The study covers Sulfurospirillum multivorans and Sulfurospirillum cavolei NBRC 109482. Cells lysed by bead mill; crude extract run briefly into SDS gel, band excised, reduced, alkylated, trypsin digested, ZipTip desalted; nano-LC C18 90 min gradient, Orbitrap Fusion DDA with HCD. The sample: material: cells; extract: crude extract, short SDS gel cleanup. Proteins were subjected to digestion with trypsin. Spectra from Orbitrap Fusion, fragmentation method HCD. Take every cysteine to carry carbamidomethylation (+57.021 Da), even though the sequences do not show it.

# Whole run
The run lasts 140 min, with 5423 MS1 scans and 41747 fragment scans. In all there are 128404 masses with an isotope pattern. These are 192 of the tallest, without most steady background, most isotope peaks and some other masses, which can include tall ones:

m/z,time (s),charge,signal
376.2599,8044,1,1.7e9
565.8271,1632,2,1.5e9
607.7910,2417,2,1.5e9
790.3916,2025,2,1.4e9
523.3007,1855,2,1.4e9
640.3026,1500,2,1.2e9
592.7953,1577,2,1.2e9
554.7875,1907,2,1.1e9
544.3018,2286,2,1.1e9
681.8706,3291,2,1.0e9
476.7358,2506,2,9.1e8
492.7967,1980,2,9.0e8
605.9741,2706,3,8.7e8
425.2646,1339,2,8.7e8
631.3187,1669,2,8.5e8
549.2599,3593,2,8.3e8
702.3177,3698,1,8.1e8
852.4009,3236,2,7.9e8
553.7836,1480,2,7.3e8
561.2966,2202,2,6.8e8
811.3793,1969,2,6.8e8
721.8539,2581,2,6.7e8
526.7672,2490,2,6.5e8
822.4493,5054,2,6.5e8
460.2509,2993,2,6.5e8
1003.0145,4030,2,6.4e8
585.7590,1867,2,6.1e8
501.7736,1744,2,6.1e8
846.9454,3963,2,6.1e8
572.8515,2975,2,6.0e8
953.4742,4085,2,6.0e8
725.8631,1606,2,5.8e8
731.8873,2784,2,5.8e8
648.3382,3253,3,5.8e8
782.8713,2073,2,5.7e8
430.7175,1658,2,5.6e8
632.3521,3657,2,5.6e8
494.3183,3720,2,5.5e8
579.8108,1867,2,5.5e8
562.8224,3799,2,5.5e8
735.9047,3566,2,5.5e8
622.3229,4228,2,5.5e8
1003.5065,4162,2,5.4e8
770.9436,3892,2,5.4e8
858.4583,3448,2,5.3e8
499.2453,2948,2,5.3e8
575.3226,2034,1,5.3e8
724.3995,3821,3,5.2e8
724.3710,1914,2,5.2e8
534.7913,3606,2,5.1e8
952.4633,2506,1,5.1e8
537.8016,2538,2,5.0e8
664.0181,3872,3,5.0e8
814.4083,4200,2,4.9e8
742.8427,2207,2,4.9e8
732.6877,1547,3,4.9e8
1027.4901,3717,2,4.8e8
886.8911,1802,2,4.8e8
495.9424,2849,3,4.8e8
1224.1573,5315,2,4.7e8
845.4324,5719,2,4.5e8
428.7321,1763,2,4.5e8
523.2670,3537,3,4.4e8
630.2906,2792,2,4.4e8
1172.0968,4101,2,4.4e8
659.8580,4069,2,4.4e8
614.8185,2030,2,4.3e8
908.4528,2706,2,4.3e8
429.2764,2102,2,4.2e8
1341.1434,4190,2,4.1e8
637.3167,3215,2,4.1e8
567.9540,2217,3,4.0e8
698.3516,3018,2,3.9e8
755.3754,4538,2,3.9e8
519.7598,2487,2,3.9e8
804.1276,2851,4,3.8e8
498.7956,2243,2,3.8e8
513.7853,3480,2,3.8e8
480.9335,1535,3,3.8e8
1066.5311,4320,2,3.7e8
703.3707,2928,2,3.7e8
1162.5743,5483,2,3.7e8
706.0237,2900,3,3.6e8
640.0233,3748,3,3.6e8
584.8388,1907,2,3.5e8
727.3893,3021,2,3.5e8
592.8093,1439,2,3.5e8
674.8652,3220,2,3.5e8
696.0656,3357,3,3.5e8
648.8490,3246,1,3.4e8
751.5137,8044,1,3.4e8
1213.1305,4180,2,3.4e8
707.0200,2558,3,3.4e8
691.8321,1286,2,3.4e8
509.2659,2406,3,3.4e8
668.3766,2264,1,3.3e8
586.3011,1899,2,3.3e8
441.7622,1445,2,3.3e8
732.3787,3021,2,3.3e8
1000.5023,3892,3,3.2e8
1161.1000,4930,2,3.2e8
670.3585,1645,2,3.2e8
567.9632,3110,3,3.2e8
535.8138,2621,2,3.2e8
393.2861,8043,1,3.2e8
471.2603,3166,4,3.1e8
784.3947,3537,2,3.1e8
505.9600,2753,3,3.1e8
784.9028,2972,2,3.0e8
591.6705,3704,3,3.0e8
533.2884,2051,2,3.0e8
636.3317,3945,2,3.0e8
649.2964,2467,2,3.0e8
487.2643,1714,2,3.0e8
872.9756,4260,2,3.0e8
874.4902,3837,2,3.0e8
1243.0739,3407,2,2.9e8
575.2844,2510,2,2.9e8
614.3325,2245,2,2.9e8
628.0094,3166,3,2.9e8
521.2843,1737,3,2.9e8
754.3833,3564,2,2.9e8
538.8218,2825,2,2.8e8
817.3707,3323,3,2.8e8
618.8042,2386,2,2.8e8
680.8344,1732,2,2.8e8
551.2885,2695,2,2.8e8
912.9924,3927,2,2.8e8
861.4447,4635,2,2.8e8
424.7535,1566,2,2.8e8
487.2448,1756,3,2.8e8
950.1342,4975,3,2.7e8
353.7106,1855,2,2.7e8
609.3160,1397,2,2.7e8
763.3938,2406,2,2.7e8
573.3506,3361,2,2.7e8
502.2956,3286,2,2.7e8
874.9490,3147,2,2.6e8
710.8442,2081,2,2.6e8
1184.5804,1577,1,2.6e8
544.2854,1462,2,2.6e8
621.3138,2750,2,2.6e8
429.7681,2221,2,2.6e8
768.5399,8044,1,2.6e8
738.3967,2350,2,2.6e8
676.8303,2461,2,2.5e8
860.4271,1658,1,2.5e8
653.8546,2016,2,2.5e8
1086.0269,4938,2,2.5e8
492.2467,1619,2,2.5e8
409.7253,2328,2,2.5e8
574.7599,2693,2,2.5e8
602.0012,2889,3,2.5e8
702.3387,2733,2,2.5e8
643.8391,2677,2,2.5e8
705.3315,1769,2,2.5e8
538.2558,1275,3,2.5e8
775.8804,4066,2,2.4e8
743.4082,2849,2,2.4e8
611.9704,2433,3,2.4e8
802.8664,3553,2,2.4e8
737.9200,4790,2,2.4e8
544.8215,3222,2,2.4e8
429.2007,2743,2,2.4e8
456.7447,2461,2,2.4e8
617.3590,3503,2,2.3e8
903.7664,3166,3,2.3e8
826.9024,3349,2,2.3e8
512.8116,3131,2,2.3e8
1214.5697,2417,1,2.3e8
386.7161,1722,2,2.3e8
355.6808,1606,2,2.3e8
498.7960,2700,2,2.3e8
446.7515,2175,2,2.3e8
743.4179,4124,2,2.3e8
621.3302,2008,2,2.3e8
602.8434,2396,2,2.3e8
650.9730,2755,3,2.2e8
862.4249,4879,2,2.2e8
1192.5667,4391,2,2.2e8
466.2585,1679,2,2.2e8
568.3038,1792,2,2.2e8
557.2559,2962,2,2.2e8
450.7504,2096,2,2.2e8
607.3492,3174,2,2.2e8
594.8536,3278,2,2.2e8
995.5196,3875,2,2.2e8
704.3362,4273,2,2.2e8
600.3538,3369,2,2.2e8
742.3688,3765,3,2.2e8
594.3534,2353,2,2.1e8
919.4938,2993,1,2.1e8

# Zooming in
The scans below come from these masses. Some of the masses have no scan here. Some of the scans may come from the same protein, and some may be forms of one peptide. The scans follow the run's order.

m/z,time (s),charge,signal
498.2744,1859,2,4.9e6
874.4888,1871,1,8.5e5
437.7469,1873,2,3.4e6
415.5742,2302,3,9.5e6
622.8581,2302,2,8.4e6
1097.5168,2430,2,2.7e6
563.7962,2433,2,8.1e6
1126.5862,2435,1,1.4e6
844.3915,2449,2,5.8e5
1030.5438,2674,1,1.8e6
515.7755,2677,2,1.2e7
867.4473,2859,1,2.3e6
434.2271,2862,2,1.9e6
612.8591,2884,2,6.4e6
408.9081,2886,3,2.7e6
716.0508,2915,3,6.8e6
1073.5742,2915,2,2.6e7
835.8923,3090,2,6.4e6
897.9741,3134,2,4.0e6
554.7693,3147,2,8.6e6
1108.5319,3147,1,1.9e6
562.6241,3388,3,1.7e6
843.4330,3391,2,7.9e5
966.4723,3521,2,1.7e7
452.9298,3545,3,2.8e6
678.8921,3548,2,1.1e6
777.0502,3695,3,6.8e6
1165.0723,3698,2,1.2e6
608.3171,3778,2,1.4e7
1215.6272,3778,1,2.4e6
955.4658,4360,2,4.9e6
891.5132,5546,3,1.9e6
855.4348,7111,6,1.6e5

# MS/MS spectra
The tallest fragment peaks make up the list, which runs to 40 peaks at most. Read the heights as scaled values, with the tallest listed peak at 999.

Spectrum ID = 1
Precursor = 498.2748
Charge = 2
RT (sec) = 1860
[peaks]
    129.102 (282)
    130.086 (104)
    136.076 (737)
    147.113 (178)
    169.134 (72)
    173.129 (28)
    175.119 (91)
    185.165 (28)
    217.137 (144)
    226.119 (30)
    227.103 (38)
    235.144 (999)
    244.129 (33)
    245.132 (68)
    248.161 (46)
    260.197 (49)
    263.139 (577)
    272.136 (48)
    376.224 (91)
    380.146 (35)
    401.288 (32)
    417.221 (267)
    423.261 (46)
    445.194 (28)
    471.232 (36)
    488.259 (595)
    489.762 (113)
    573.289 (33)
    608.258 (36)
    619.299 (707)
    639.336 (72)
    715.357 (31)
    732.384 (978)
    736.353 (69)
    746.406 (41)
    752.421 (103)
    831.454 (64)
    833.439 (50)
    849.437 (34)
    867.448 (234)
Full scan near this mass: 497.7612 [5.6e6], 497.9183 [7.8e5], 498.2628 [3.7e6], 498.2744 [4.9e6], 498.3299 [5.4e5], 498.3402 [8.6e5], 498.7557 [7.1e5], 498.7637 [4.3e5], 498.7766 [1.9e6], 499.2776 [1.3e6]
What each peak is: 147.113 (y1); 260.197 (y2); 423.261 (y3); 639.336 (y5); 752.421 (y6); 867.448 (y7); 244.129 (b2); 573.289 (b5); 736.353 (b6); 849.437 (b7); 129.102 (y1-H2O); 130.086 (y1-NH3); 226.119 (b2-H2O); 227.103 (b2-NH3); 489.762 (parent-NH3^2+); 380.146 (int(SEY)); 445.194 (int(DLSE)); 136.076 (immonium Y)
Likeliest peptide: KDLSEYIK, 99%
Looks chimeric with: YVIMAGANR, charge 2, m/z 497.76; its peaks: 175.119 (y1); 263.139 (b2); 376.224 (b3); 417.221 (y4); 488.259 (y5); 619.299 (y6); 732.384 (y7); 831.454 (y8)

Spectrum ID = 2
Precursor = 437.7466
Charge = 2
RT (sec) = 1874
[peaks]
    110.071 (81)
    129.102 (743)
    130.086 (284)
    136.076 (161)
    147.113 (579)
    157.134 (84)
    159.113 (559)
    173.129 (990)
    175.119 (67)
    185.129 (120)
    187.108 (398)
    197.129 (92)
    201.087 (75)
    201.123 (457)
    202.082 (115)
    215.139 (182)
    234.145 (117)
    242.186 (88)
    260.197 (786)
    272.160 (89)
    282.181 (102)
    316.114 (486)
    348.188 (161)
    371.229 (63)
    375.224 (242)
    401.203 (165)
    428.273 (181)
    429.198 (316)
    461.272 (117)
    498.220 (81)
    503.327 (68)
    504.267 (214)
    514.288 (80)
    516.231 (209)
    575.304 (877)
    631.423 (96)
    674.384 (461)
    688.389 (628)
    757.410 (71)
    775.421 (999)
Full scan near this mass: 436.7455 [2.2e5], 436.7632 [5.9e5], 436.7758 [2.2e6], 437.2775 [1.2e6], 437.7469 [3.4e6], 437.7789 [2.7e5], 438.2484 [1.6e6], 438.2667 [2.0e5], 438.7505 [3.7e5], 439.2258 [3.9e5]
What each peak is: 147.113 (y1); 260.197 (y2); 375.224 (y3); 504.267 (y4); 575.304 (y5); 688.389 (y6); 775.421 (y7); 187.108 (b2); 371.229 (b4); 129.102 (y1-H2O); 130.086 (y1-NH3); 242.186 (y2-H2O); 757.410 (y7-H2O); 282.181 (b3-H2O); 159.113 (a2); 157.134 (int(IA-CO)); 173.129 (int(SI-CO)); 185.129 (int(IA)); 201.087 (int(AE)); 201.123 (int(SI)); 272.160 (int(SIA)); 316.114 (int(AED)); 401.203 (int(SIAE)); 429.198 (int(IAED))
Likeliest peptide: VSIAEDIK, 99%

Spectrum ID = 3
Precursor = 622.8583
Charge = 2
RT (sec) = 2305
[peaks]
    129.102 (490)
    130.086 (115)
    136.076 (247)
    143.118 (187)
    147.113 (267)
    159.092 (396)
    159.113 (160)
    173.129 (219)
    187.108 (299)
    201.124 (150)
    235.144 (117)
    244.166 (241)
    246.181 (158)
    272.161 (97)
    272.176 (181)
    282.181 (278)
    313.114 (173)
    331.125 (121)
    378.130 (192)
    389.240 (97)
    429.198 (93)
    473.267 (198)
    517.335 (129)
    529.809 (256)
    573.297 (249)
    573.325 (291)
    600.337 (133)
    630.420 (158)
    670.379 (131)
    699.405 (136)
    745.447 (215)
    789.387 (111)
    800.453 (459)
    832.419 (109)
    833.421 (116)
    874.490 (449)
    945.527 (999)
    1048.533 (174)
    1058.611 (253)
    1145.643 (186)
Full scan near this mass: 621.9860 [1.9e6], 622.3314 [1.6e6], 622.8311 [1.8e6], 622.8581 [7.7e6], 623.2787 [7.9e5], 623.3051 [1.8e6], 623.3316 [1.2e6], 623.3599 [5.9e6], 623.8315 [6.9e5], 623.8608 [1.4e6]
Compared with scan 2, this peptide measures about 370.22 Da heavier. Recurring here: scan 2's b2 and y1. Moved by the same mass: that scan's y2 to 630.420 (y5 here), y3 to 745.447 (y6 here), y4 to 874.490 (y7 here), y5 to 945.527 (y8 here), y6 to 1058.611 (y9 here).
What each peak is: 147.113 (y1); 389.240 (y3); 517.335 (y4); 630.420 (y5); 745.447 (y6); 874.490 (y7); 945.527 (y8); 473.267 (y8^2+); 1058.611 (y9); 529.809 (y9^2+); 1145.643 (y10); 573.325 (y10^2+); 187.108 (b2); 129.102 (y1-H2O); 130.086 (y1-NH3); 282.181 (b3-H2O); 159.113 (a2); 173.129 (int(SI-CO)); 201.124 (int(SI)); 272.161 (int(SIA)); 429.198 (int(IAED))
Likeliest peptide: VSIAEDIKIEK, 99%

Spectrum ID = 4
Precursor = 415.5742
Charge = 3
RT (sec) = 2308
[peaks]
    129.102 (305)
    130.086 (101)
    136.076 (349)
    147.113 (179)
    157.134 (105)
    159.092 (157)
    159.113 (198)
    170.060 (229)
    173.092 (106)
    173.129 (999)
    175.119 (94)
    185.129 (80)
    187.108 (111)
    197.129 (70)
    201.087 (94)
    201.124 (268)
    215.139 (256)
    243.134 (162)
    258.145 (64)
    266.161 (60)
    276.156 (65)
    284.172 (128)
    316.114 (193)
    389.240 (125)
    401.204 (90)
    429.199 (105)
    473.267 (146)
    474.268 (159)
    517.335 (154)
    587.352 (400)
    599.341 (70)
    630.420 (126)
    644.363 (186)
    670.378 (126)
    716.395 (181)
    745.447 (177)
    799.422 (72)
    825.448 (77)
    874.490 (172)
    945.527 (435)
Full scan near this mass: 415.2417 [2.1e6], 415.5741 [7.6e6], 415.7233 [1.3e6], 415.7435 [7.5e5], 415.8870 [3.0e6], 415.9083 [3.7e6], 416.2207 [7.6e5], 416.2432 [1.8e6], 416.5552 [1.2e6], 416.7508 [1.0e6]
The same neutral mass as scan 3, at another charge and at about the same time. Recurring here: that scan's y1, y3, y4, y5, y6, y7, y8 and y8^2+.
What each peak is: 147.113 (y1); 276.156 (y2); 389.240 (y3); 517.335 (y4); 630.420 (y5); 745.447 (y6); 874.490 (y7); 945.527 (y8); 473.267 (y8^2+); 187.108 (b2); 129.102 (y1-H2O); 130.086 (y1-NH3); 258.145 (y2-H2O); 159.113 (a2); 316.114 (int(AED)); 401.204 (int(SIAE)); 429.199 (int(IAED))
Likeliest peptide: VSIAEDIKIEK, 99%

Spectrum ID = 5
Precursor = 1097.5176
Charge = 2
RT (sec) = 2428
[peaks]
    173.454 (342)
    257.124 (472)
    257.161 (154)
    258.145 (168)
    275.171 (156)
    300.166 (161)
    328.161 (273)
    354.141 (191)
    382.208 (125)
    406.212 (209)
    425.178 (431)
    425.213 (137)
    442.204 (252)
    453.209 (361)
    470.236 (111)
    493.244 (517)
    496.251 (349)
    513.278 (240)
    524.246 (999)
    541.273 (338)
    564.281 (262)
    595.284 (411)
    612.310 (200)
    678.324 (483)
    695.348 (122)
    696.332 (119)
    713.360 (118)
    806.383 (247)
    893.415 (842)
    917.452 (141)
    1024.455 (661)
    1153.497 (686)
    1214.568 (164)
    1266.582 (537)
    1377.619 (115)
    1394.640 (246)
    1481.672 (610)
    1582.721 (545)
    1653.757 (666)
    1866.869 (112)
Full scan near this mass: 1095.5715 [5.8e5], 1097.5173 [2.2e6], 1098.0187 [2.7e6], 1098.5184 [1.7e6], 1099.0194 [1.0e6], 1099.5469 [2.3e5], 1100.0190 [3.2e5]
What each peak is: 275.171 (y2); 406.212 (y3); 493.244 (y4); 564.281 (y5); 678.324 (y6); 806.383 (y7); 893.415 (y8); 1024.455 (y9); 1153.497 (y10); 1266.582 (y11); 1394.640 (y12); 1481.672 (y13); 1582.721 (y14); 1653.757 (y15); 1866.869 (y18); 257.124 (b3); 328.161 (b4); 442.204 (b6); 541.273 (b7); 612.310 (b8); 713.360 (b9); 257.161 (y2-H2O); 258.145 (y2-NH3); 1377.619 (y12-NH3); 425.178 (b6-NH3); 524.246 (b7-NH3); 595.284 (b8-NH3); 695.348 (b9-H2O); 696.332 (b9-NH3); 300.166 (a4); 513.278 (a7)
Likeliest peptide: AANAGGVATSQLEMSQNASMQK, 99%

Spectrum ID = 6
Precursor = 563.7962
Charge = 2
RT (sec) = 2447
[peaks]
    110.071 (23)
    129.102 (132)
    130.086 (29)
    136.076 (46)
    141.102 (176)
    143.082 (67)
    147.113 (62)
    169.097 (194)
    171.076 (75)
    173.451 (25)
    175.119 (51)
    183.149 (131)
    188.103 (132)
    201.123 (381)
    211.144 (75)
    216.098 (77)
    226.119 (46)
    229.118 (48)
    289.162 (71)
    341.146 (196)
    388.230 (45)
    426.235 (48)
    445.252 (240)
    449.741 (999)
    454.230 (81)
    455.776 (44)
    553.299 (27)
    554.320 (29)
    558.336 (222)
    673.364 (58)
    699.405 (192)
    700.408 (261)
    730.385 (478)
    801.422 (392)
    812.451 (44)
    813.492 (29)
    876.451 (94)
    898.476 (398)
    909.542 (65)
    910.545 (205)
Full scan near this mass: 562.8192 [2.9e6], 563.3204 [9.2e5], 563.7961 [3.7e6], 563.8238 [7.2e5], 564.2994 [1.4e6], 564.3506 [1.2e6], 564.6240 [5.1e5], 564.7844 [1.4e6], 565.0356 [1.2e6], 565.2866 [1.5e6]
What each peak is: 175.119 (y1); 289.162 (y3); 388.230 (y4); 445.252 (y5); 558.336 (y6); 673.364 (y7); 730.385 (y8); 801.422 (y9); 898.476 (y10); 449.741 (y10^2+); 229.118 (b2); 454.230 (b5); 201.123 (a2); 426.235 (a5); 141.102 (int(PA-CO)); 169.097 (int(PA)); 183.149 (int(IP-CO)); 211.144 (int(IP)); 226.119 (int(PAG)); 341.146 (int(PAGD))
Likeliest peptide: DIPAGDIGVGGR, 99%

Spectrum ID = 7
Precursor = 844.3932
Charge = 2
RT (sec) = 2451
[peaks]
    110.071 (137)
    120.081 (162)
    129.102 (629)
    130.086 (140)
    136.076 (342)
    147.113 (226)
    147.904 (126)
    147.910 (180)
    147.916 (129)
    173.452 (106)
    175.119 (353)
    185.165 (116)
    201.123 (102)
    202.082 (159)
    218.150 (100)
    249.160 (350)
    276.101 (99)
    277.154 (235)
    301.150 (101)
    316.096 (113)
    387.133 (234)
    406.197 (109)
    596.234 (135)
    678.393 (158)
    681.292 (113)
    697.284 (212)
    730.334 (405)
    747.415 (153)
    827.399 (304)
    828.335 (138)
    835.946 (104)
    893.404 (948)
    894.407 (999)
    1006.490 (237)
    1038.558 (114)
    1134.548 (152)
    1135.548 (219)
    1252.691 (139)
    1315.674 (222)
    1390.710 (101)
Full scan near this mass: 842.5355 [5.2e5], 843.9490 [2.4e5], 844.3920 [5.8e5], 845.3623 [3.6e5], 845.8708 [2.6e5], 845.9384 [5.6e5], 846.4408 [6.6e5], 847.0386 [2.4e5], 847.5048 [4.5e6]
What each peak is: 147.113 (y1); 596.234 (y5); 697.284 (y6); 893.404 (y8); 1006.490 (y9); 1134.548 (y11); 277.154 (b2); 406.197 (b3); 681.292 (b6); 129.102 (y1-H2O); 130.086 (y1-NH3); 249.160 (a2); 276.101 (int(M[Oxidation]GA)); 136.076 (immonium Y); 894.407 (y8 13C); 1135.548 (y11 13C)
Likeliest peptide: LYEM[Oxidation]GALPVTCSDSK with an M+1 precursor, 99%

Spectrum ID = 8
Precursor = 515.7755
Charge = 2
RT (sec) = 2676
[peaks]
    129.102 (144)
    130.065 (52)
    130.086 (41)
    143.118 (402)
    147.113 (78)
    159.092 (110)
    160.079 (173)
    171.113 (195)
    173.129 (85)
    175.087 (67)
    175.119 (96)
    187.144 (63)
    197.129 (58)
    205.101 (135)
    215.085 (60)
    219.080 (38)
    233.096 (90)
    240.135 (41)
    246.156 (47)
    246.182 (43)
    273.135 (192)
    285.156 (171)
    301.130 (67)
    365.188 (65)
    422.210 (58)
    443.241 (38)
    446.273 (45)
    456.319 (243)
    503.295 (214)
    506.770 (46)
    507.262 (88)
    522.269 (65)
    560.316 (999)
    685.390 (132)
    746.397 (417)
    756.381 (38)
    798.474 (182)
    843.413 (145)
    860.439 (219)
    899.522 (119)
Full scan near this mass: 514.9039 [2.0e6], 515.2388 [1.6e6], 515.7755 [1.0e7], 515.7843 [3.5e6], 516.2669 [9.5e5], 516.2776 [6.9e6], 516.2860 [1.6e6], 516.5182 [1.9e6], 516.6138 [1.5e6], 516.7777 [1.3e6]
What each peak is: 175.119 (y1); 246.156 (y2); 446.273 (y4); 503.295 (y5); 560.316 (y6); 746.397 (y7); 860.439 (y8); 171.113 (b2); 285.156 (b3); 365.188 (y7-NH3^2+); 843.413 (y8-NH3); 422.210 (y8-NH3^2+); 143.118 (a2); 506.770 (parent-H2O^2+); 507.262 (parent-NH3^2+); 273.135 (int(NW-CO)); 301.130 (int(NW)); 159.092 (immonium W)
Likeliest peptide: GLNWGGSLAR, 99%

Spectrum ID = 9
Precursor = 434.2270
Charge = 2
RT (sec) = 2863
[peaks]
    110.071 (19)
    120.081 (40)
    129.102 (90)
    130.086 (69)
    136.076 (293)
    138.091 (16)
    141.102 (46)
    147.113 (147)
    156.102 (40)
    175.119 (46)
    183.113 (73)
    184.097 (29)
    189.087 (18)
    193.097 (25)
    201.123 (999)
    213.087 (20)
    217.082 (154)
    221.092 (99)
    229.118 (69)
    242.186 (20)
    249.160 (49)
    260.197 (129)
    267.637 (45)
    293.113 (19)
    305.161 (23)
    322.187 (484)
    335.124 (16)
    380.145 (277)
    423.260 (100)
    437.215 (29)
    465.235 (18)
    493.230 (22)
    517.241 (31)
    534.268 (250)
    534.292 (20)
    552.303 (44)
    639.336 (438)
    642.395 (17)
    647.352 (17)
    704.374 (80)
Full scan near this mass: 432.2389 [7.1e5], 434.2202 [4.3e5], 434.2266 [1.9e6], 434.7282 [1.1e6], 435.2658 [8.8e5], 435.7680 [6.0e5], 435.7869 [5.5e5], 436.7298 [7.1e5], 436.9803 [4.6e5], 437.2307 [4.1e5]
Against scan 1, this peptide measures about 128.10 Da lighter. The peaks in common include scan 1's y1, y2, y3 and y5.
What each peak is: 147.113 (y1); 260.197 (y2); 423.260 (y3); 552.303 (y4); 639.336 (y5); 229.118 (b2); 129.102 (y1-H2O); 130.086 (y1-NH3); 242.186 (y2-H2O); 534.292 (y4-H2O); 201.123 (a2); 189.087 (int(SE-CO)); 217.082 (int(SE)); 293.113 (int(EY)); 380.145 (int(SEY)); 493.230 (int(LSEY)); 136.076 (immonium Y)
Likeliest peptide: DLSEYIK, 99%
Looks chimeric with: YGIPDFR, charge 2, m/z 434.22; its peaks: 175.119 (y1); 221.092 (b2); 322.187 (y2); 437.215 (y3); 534.268 (y4); 647.352 (y5); 704.374 (y6)

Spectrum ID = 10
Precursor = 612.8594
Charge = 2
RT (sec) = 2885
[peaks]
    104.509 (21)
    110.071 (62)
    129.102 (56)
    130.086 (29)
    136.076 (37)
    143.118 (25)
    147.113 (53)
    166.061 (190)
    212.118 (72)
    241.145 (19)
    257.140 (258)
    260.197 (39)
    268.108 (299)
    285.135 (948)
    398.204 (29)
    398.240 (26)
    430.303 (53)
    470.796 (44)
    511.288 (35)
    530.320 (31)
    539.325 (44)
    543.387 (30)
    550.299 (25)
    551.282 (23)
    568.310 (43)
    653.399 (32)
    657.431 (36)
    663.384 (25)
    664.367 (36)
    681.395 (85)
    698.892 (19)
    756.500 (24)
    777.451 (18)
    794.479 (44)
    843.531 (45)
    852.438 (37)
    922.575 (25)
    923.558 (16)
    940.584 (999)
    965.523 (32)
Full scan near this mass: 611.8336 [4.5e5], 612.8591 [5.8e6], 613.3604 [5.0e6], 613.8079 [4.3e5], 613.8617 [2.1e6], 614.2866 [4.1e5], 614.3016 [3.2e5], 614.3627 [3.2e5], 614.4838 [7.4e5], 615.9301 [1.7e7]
What each peak is: 147.113 (y1); 260.197 (y2); 430.303 (y4); 543.387 (y5); 657.431 (y6); 756.500 (y7); 843.531 (y8); 940.584 (y9); 470.796 (y9^2+); 539.325 (y10^2+); 285.135 (b2); 852.438 (b8); 965.523 (b9); 129.102 (y1-H2O); 130.086 (y1-NH3); 922.575 (y9-H2O); 923.558 (y9-NH3); 530.320 (y10-H2O^2+); 257.140 (a2); 398.204 (int(PSVN)); 398.240 (int(NLGI)); 511.288 (int(PSVNL)); 568.310 (int(PSVNLG)); 110.071 (immonium H)
Likeliest peptide: FHPSVNLGIIK, 99%

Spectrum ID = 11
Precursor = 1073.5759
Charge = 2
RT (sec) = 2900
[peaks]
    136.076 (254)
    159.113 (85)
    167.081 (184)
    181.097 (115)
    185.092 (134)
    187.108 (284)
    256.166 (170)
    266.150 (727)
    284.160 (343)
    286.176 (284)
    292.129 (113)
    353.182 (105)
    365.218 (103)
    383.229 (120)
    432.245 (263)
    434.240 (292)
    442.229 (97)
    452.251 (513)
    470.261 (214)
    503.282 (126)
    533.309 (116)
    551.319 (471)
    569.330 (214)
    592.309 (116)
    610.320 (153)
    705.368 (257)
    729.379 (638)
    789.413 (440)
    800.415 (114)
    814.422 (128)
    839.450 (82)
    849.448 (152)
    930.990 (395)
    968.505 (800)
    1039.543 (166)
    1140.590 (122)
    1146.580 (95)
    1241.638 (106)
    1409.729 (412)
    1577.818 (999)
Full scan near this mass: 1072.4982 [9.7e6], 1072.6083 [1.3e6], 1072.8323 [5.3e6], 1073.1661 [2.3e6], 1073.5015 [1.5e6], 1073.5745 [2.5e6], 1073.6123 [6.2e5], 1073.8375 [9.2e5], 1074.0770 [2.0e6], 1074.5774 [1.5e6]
What each peak is: 432.245 (y4); 503.282 (y5); 729.379 (y7); 800.415 (y8); 968.505 (y10); 1039.543 (y11); 1140.590 (y12); 1241.638 (y13); 1409.729 (y15); 705.368 (y15^2+); 1577.818 (y17); 789.413 (y17^2+); 930.990 (y20^2+); 187.108 (b2); 286.176 (b3); 383.229 (b4); 470.261 (b5); 569.330 (b6); 365.218 (b4-H2O); 452.251 (b5-H2O); 551.319 (b6-H2O); 159.113 (a2); 167.081 (int(PS-H2O)); 185.092 (int(PS)); 266.150 (int(PAP)); 284.160 (int(VPS)); 442.229 (int(PATTA))
Likeliest peptide: SVVPSVPAPATTAPAAPEAPTSK, 99%

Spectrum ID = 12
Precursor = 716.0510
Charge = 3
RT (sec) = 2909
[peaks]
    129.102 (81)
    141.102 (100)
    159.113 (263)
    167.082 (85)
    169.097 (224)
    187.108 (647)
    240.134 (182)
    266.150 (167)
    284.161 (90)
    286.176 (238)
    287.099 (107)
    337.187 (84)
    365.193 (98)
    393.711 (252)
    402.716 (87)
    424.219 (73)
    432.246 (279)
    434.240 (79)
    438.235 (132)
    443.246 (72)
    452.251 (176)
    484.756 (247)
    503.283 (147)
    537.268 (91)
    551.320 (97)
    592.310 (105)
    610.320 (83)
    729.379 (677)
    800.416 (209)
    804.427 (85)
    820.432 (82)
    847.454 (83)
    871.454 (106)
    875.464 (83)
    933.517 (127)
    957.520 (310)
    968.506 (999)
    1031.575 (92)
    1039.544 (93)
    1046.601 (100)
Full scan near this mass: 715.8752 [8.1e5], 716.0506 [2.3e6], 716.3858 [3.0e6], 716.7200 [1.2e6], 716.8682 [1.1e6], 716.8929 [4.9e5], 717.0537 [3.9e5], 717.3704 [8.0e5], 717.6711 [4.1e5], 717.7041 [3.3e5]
The same neutral mass as scan 11, in a different charge state and at about the same time. The peaks in common include scan 11's b2, b3, y4, y5, y7, y8, y10 and y11.
What each peak is: 432.246 (y4); 503.283 (y5); 729.379 (y7); 365.193 (y7^2+); 800.416 (y8); 871.454 (y9); 968.506 (y10); 484.756 (y10^2+); 1039.544 (y11); 187.108 (b2); 286.176 (b3); 129.102 (y1-H2O); 169.097 (b2-H2O); 452.251 (b5-H2O); 551.320 (b6-H2O); 159.113 (a2); 240.134 (int(APA)); 266.150 (int(PAP)); 284.161 (int(VPS)); 337.187 (int(PAPA)); 438.235 (int(PAPAT)); 537.268 (int(PAAPEA))
Likeliest peptide: SVVPSVPAPATTAPAAPEAPTSK, 90%

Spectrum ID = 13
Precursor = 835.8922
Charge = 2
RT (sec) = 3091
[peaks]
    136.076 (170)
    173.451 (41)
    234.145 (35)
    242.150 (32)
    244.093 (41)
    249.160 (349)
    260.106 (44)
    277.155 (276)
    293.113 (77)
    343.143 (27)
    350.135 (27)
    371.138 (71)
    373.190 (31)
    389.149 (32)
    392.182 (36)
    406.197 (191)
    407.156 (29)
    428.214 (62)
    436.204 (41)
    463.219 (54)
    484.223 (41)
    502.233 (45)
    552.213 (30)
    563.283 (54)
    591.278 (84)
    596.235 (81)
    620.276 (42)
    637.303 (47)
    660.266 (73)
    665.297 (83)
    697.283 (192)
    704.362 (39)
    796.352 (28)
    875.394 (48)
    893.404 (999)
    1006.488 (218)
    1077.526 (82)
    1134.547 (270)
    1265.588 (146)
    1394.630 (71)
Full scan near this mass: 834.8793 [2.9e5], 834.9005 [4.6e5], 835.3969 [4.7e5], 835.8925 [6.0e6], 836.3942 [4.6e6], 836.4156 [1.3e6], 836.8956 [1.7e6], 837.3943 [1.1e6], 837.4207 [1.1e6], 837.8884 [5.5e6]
What each peak is: 234.145 (y2); 436.204 (y4); 596.235 (y5); 697.283 (y6); 796.352 (y7); 893.404 (y8); 1006.488 (y9); 1077.526 (y10); 1134.547 (y11); 1265.588 (y12); 1394.630 (y13); 277.155 (b2); 406.197 (b3); 665.297 (b6); 875.394 (y8-H2O); 249.160 (a2); 637.303 (a6); 242.150 (int(GAL)); 260.106 (int(MGA)); 293.113 (int(YE)); 373.190 (int(MGAL)); 389.149 (int(EMGA)); 660.266 (int(PVTCSD)); 136.076 (immonium Y)
Likeliest peptide: LYEMGALPVTCSDSK, 99%

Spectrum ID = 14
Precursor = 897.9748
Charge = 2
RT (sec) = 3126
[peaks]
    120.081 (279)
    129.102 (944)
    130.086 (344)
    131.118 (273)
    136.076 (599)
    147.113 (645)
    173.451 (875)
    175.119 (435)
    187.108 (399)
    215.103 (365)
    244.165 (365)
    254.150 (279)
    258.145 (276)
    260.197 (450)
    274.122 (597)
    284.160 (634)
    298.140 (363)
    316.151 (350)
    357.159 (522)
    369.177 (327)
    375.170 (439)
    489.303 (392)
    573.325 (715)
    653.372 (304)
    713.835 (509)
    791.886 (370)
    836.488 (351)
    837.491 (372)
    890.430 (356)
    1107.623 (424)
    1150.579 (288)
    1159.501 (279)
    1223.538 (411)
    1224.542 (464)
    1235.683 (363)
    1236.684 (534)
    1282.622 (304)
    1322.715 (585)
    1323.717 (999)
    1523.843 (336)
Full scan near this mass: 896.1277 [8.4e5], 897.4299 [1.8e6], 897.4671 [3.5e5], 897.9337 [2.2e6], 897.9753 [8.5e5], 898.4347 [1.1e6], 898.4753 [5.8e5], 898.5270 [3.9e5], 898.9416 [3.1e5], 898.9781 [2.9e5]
What each peak is: 147.113 (y1); 489.303 (y4); 836.488 (y7); 274.122 (b2); 375.170 (b3); 129.102 (y1-H2O); 130.086 (y1-NH3); 258.145 (y2-NH3); 357.159 (b3-H2O); 136.076 (immonium Y); 837.491 (y7 13C)
Likeliest peptide: ICTVSGAGNVALYTIQK, 90%

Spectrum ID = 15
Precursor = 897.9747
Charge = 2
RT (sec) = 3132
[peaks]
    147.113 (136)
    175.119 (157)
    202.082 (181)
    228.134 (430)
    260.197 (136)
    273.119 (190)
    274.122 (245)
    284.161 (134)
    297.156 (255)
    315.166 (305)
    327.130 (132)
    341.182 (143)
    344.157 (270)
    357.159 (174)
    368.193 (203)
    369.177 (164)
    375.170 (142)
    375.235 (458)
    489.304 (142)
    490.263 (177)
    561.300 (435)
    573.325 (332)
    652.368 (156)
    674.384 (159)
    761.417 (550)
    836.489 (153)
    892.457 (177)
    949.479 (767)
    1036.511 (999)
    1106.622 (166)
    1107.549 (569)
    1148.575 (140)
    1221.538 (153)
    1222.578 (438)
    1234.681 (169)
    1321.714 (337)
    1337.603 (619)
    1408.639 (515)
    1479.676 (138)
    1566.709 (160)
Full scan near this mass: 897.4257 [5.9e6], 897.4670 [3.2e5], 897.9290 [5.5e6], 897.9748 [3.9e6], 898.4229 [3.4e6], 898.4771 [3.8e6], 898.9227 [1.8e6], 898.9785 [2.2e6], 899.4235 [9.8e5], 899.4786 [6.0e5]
The same precursor as scan 14 and at about the same time. Recurring here: scan 14's b2, b3, y1, y4 and y7.
What each peak is: 147.113 (y1); 489.304 (y4); 652.368 (y5); 836.489 (y7); 1106.622 (y10); 1234.681 (y12); 1321.714 (y13); 761.417 (y15^2+); 274.122 (b2); 375.170 (b3); 357.159 (b3-H2O); 273.119 (int(SGAG))
Likeliest peptide: ICTVSGAGNVALYTIQK, 98%
Looks chimeric with: INSAADDASGMSIADSLR, charge 2, m/z 897.42; its peaks: 175.119 (y1); 228.134 (b2); 315.166 (b3); 375.235 (y3); 490.263 (y4); 561.300 (y5); 674.384 (y6); 892.457 (y8); 949.479 (y9); 1036.511 (y10); 1107.549 (y11); 1222.578 (y12); 1337.603 (y13); 1408.639 (y14); 1479.676 (y15); 1566.709 (y16)

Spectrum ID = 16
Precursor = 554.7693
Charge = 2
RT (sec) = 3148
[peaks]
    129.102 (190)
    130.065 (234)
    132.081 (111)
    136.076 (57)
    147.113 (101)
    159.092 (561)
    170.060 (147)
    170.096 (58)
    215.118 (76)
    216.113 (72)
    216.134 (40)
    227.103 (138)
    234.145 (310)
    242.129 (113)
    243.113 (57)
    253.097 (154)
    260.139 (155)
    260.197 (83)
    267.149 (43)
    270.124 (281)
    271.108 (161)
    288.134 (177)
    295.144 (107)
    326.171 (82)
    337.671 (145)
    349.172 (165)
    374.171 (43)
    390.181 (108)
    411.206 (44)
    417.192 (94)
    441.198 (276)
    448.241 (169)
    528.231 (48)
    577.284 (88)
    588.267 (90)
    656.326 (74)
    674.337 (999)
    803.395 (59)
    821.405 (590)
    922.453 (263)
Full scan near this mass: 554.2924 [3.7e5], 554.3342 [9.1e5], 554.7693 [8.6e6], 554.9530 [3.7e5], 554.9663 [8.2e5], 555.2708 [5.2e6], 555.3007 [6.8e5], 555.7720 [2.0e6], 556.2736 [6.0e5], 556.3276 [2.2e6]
What each peak is: 147.113 (y1); 234.145 (y2); 349.172 (y3); 448.241 (y4); 577.284 (y5); 674.337 (y6); 337.671 (y6^2+); 821.405 (y7); 411.206 (y7^2+); 922.453 (y8); 288.134 (b2); 129.102 (y1-H2O); 216.134 (y2-H2O); 216.113 (y4-NH3^2+); 656.326 (y6-H2O); 803.395 (y7-H2O); 270.124 (b2-H2O); 417.192 (b3-H2O); 260.139 (a2); 227.103 (int(PE)); 326.171 (int(PEV)); 374.171 (int(FPE)); 441.198 (int(PEVD)); 528.231 (int(PEVDS)); 159.092 (immonium W)
Likeliest peptide: WTFPEVDSK, 99%

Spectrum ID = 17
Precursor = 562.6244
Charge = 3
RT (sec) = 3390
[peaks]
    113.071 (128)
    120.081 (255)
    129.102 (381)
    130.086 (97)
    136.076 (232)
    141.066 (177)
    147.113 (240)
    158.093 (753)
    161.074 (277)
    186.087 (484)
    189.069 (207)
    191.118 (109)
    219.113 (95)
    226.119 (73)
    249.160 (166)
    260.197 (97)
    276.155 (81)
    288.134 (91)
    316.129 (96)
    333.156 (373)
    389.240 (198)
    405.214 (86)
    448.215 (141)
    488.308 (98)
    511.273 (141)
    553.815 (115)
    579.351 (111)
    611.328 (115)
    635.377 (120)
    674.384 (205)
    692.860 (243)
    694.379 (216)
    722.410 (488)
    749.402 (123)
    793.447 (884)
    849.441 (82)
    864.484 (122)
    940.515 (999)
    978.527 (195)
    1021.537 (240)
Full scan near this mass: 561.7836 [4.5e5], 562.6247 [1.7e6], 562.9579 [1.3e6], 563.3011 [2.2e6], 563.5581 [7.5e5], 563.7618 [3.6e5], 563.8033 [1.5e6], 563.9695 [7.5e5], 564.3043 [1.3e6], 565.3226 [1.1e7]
What each peak is: 147.113 (y1); 260.197 (y2); 579.351 (y5); 694.379 (y6); 864.484 (y8); 978.527 (y9); 553.815 (y10^2+); 611.328 (y11^2+); 692.860 (y12^2+); 749.402 (y13^2+); 189.069 (b2); 129.102 (y1-H2O); 130.086 (y1-NH3); 161.074 (a2); 120.081 (immonium F); 136.076 (immonium Y)
Likeliest peptide: GMIYDKNGIDFTALK, 99%

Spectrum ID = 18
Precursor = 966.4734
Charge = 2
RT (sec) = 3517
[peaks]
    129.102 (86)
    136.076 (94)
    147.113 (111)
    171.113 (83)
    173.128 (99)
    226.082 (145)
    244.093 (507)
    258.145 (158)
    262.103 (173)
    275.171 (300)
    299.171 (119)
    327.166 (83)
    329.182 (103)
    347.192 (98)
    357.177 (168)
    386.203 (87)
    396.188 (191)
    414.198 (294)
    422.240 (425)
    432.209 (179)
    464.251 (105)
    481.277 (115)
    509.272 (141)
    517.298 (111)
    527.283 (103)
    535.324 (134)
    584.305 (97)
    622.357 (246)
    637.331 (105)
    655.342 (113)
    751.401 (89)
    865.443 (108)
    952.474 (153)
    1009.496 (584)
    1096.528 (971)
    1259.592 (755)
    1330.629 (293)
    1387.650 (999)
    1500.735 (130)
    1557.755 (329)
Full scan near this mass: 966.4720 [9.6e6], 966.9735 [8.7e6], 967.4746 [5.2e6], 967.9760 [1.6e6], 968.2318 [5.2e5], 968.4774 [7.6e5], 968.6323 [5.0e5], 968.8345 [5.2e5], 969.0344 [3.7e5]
What each peak is: 147.113 (y1); 275.171 (y3); 422.240 (y4); 535.324 (y5); 622.357 (y6); 751.401 (y7); 865.443 (y8); 952.474 (y9); 1009.496 (y10); 1096.528 (y11); 1259.592 (y12); 1330.629 (y13); 1387.650 (y14); 1500.735 (y15); 1557.755 (y16); 262.103 (b3); 432.209 (b5); 129.102 (y1-H2O); 258.145 (y3-NH3); 244.093 (b3-H2O); 357.177 (b4-H2O); 414.198 (b5-H2O); 527.283 (b6-H2O); 584.305 (b7-H2O); 655.342 (b8-H2O); 171.113 (int(IG)); 299.171 (int(GLGA)); 136.076 (immonium Y)
Likeliest peptide: SSSIGLGAYSGSNESLFGAK, 99%

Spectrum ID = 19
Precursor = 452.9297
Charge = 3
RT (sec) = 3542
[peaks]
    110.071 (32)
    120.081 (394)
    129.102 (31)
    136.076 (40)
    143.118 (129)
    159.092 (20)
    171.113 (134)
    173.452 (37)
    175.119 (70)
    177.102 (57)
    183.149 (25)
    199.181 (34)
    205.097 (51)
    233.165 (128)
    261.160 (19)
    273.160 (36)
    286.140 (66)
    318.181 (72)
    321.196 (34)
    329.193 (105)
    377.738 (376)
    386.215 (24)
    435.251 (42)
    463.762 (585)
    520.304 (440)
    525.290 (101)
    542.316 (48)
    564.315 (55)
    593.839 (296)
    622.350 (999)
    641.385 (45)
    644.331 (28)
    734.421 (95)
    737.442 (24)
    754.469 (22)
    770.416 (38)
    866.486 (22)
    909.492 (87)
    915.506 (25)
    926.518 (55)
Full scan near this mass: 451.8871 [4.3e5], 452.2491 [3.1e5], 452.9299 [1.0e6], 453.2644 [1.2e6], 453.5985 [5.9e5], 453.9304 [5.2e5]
What each peak is: 175.119 (y1); 329.193 (y3); 542.316 (y5); 641.385 (y6); 321.196 (y6^2+); 754.469 (y7); 377.738 (y7^2+); 435.251 (y8^2+); 926.518 (y9); 463.762 (y9^2+); 520.304 (y10^2+); 593.839 (y11^2+); 622.350 (y12^2+); 171.113 (b2); 318.181 (b3); 525.290 (y5-NH3); 737.442 (y7-NH3); 909.492 (y9-NH3); 143.118 (a2); 177.102 (int(GF-CO)); 205.097 (int(GF)); 233.165 (int(FI-CO)); 261.160 (int(FI)); 286.140 (int(IGD)); 120.081 (immonium F)
Likeliest peptide: IGFIGDIVGRPGR, 99%

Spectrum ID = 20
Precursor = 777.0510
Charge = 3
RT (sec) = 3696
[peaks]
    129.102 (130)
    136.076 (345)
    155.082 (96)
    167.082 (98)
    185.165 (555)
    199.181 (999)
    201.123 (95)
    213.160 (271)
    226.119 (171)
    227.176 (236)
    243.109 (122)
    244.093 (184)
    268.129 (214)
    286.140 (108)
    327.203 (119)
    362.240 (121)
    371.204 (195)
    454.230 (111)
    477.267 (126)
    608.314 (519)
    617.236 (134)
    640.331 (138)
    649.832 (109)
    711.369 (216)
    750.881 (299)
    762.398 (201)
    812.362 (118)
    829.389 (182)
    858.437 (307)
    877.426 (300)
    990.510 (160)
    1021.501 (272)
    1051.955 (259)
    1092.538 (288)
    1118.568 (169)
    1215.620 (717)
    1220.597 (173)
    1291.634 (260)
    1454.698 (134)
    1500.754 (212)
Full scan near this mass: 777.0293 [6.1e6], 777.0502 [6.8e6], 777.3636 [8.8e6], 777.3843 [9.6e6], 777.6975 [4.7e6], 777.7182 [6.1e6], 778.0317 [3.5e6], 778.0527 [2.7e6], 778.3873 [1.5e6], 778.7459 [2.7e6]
What each peak is: 371.204 (y3); 762.398 (y6); 877.426 (y7); 990.510 (y8); 1118.568 (y10); 1215.620 (y11); 608.314 (y11^2+); 1500.754 (y14); 750.881 (y14^2+); 213.160 (b2); 327.203 (b3); 829.389 (b8); 129.102 (y1-H2O); 649.832 (y12-H2O^2+); 812.362 (b8-NH3); 185.165 (a2); 155.082 (int(PG)); 201.123 (int(IS)); 226.119 (int(PGA)); 243.109 (int(GAN)); 244.093 (int(NE)); 268.129 (int(PST-H2O)); 286.140 (int(PST)); 454.230 (int(PGAID))
Likeliest peptide: LVNEGANMPSTPGAIDFMISHK, 90%
Looks chimeric with: IIGDETDMYAQAYFAYDSKK, charge 3, m/z 777.03; its peaks: 227.176 (b2); 362.240 (y3); 477.267 (y4); 640.331 (y5); 711.369 (y6); 858.437 (y7); 1021.501 (y8); 1092.538 (y9); 1220.597 (y10); 1291.634 (y11); 1454.698 (y12)

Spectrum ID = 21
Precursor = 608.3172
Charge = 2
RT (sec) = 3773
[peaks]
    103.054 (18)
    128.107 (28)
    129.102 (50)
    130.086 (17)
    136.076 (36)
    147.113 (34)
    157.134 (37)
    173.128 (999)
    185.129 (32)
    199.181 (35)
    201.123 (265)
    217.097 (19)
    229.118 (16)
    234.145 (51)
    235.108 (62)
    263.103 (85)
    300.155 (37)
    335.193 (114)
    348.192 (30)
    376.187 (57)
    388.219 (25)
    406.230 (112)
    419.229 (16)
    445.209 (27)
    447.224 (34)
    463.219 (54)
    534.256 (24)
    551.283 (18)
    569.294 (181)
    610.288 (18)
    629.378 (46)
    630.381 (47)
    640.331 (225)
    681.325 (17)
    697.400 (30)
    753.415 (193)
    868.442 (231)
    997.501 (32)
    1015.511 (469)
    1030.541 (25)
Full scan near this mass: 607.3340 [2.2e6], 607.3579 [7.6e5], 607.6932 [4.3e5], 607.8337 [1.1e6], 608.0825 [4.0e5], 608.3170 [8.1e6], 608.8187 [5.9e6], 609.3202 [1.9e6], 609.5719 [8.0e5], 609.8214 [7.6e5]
What each peak is: 147.113 (y1); 234.145 (y2); 335.193 (y3); 406.230 (y4); 569.294 (y5); 640.331 (y6); 753.415 (y7); 868.442 (y8); 1015.511 (y9); 201.123 (b2); 348.192 (b3); 463.219 (b4); 129.102 (y1-H2O); 130.086 (y1-NH3); 388.219 (y4-H2O); 551.283 (y5-H2O); 997.501 (y9-H2O); 445.209 (b4-H2O); 173.128 (a2); 157.134 (int(LA-CO)); 185.129 (int(LA)); 229.118 (int(DL)); 235.108 (int(AY)); 263.103 (int(FD)); 300.155 (int(DLA)); 376.187 (int(IFD)); 419.229 (int(LAYA)); 447.224 (int(FDLA)); 136.076 (immonium Y)
Likeliest peptide: SIFDLAYATSK, 99%

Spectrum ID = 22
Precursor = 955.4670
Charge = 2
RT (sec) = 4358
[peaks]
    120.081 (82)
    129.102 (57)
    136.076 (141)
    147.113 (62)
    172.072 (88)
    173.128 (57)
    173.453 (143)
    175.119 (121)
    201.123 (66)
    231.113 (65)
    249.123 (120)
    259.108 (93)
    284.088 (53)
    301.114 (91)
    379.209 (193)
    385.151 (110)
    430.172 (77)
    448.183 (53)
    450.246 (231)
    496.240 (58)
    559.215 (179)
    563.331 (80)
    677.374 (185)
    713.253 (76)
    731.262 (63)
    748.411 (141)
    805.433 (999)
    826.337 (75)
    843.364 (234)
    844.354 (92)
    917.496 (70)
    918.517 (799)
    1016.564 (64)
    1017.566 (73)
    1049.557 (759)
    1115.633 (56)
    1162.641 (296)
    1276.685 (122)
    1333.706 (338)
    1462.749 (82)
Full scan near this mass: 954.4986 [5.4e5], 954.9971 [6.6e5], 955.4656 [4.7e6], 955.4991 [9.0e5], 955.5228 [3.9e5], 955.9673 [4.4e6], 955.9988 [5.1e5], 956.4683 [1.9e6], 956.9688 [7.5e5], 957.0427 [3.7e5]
What each peak is: 175.119 (y1); 379.209 (y3); 450.246 (y4); 563.331 (y5); 677.374 (y6); 748.411 (y7); 805.433 (y8); 918.517 (y9); 1049.557 (y10); 1162.641 (y11); 1276.685 (y12); 1333.706 (y13); 1462.749 (y14); 448.183 (b4); 259.108 (b2-H2O); 430.172 (b4-H2O); 559.215 (b5-H2O); 731.262 (b7-NH3); 843.364 (b8-H2O); 844.354 (b8-NH3); 249.123 (a2); 172.072 (int(GN)); 301.114 (int(GNE)); 120.081 (immonium F)
Likeliest peptide: EFGNEGNLMLGANIAGFR, 99%

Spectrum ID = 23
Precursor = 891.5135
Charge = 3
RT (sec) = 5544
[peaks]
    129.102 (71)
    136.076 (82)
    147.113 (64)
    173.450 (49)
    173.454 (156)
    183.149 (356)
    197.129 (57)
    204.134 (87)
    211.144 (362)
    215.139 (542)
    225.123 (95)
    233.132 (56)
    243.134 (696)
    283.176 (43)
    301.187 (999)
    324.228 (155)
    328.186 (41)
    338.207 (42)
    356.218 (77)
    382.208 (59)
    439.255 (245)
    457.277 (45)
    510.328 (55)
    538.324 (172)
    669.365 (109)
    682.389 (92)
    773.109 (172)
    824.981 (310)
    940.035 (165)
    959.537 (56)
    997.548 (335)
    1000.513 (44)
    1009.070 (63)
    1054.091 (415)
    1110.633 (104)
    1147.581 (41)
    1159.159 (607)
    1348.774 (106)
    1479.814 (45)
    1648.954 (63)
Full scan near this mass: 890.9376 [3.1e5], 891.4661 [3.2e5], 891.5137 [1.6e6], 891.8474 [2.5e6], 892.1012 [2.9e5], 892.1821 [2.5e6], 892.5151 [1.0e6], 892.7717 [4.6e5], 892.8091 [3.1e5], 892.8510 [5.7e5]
What each peak is: 147.113 (y1); 204.134 (y2); 301.187 (y3); 457.277 (y5); 682.389 (y7); 1648.954 (y15); 824.981 (y15^2+); 940.035 (y17^2+); 997.548 (y18^2+); 1054.091 (y19^2+); 1110.633 (y20^2+); 1159.159 (y21^2+); 773.109 (y21^3+); 243.134 (b2); 356.218 (b3); 129.102 (y1-H2O); 283.176 (y3-H2O); 225.123 (b2-H2O); 338.207 (b3-H2O); 215.139 (a2); 183.149 (int(IP-CO)); 197.129 (int(VP)); 211.144 (int(IP)); 324.228 (int(IIP)); 328.186 (int(LDV)); 382.208 (int(PQGV)); 439.255 (int(PLLD)); 538.324 (int(PLLDV)); 669.365 (int(PLLDVM)); 136.076 (immonium Y)
Likeliest peptide: EIIPLLDVMPILRPLNYPQGVPGK, 99%

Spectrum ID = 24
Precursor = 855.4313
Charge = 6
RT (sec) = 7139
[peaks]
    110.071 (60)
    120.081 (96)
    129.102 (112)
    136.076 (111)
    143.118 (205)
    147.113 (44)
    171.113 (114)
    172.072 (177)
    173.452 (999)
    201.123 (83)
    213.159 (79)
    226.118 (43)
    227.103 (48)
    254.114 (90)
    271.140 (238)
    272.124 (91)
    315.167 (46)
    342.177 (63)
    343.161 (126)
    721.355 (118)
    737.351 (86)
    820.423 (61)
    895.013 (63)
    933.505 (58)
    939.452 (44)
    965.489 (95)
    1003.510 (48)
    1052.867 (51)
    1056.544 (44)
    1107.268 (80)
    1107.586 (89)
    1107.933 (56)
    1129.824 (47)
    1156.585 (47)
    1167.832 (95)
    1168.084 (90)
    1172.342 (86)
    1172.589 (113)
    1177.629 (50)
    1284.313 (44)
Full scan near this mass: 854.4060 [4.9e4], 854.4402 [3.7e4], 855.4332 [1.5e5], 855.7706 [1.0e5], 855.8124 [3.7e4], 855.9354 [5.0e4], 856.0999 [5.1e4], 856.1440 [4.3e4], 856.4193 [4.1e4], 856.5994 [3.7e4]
What each peak is: no ion series assigned
Likeliest peptide: unknown

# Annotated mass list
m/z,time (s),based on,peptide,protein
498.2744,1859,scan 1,KDLSEYIK,gdhA
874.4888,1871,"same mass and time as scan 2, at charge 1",VSIAEDIK,secG
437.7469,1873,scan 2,VSIAEDIK,secG
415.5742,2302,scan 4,VSIAEDIKIEK,secG
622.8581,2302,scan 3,VSIAEDIKIEK,secG
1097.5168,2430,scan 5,AANAGGVATSQLEMSQNASMQK,gdhA
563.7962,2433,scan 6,DIPAGDIGVGGR,gdhA
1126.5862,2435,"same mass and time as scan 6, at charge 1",DIPAGDIGVGGR,gdhA
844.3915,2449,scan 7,LYEM[Oxidation]GALPVTCSDSK with an M+1 precursor,gdhA
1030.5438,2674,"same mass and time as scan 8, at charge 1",GLNWGGSLAR,gdhA
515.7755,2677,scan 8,GLNWGGSLAR,gdhA
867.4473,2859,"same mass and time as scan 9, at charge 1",DLSEYIK,gdhA
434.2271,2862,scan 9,DLSEYIK,gdhA
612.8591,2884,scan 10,FHPSVNLGIIK,gdhA
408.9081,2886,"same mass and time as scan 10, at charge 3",FHPSVNLGIIK,gdhA
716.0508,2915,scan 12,SVVPSVPAPATTAPAAPEAPTSK,secG
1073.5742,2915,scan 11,SVVPSVPAPATTAPAAPEAPTSK,secG
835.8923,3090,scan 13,LYEMGALPVTCSDSK,gdhA
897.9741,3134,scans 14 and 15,ICTVSGAGNVALYTIQK,gdhA
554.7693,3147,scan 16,WTFPEVDSK,gdhA
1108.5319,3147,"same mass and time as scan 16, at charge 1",WTFPEVDSK,gdhA
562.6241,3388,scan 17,GMIYDKNGIDFTALK,gdhA
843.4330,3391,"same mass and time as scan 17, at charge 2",GMIYDKNGIDFTALK,gdhA
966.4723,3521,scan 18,SSSIGLGAYSGSNESLFGAK,secG
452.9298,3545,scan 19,IGFIGDIVGRPGR,Metallophosphatase domain-containing protein (A0AA86DYQ0)
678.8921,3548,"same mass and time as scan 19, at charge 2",IGFIGDIVGRPGR,Metallophosphatase domain-containing protein (A0AA86DYQ0)
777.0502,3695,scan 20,LVNEGANMPSTPGAIDFMISHK,gdhA
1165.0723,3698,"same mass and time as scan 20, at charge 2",LVNEGANMPSTPGAIDFMISHK,gdhA
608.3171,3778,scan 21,SIFDLAYATSK,gdhA
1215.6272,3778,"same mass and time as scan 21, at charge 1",SIFDLAYATSK,gdhA
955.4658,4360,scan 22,EFGNEGNLMLGANIAGFR,gdhA
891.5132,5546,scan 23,EIIPLLDVMPILRPLNYPQGVPGK,Metallophosphatase domain-containing protein (A0AA86DYQ0)
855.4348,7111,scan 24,unknown,-

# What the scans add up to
- Scans 1, 5, 6, 7, 8, 9, 10, 13, 14, 15, 16, 17, 20, 21 and 22: 13 peptides of Glutamate dehydrogenase (gdhA, A0AA86APJ3). These scans cover residues 97-107, 163-174, 198-207, 234-280, 288-295, 347-368, 376-406 and 413-441 of its 453 residues.
- Scans 2, 3, 4, 11, 12 and 18: 4 peptides of Protein-export membrane protein SecG (secG, A0AA86AR75). These scans cover residues 25-44 and 78-111 of its 111 residues.
- Scans 19 and 23: 2 peptides of Metallophosphatase domain-containing protein (SMUL_2250, A0AA86DYQ0). These scans cover residues 3-15 and 74-97 of its 268 residues.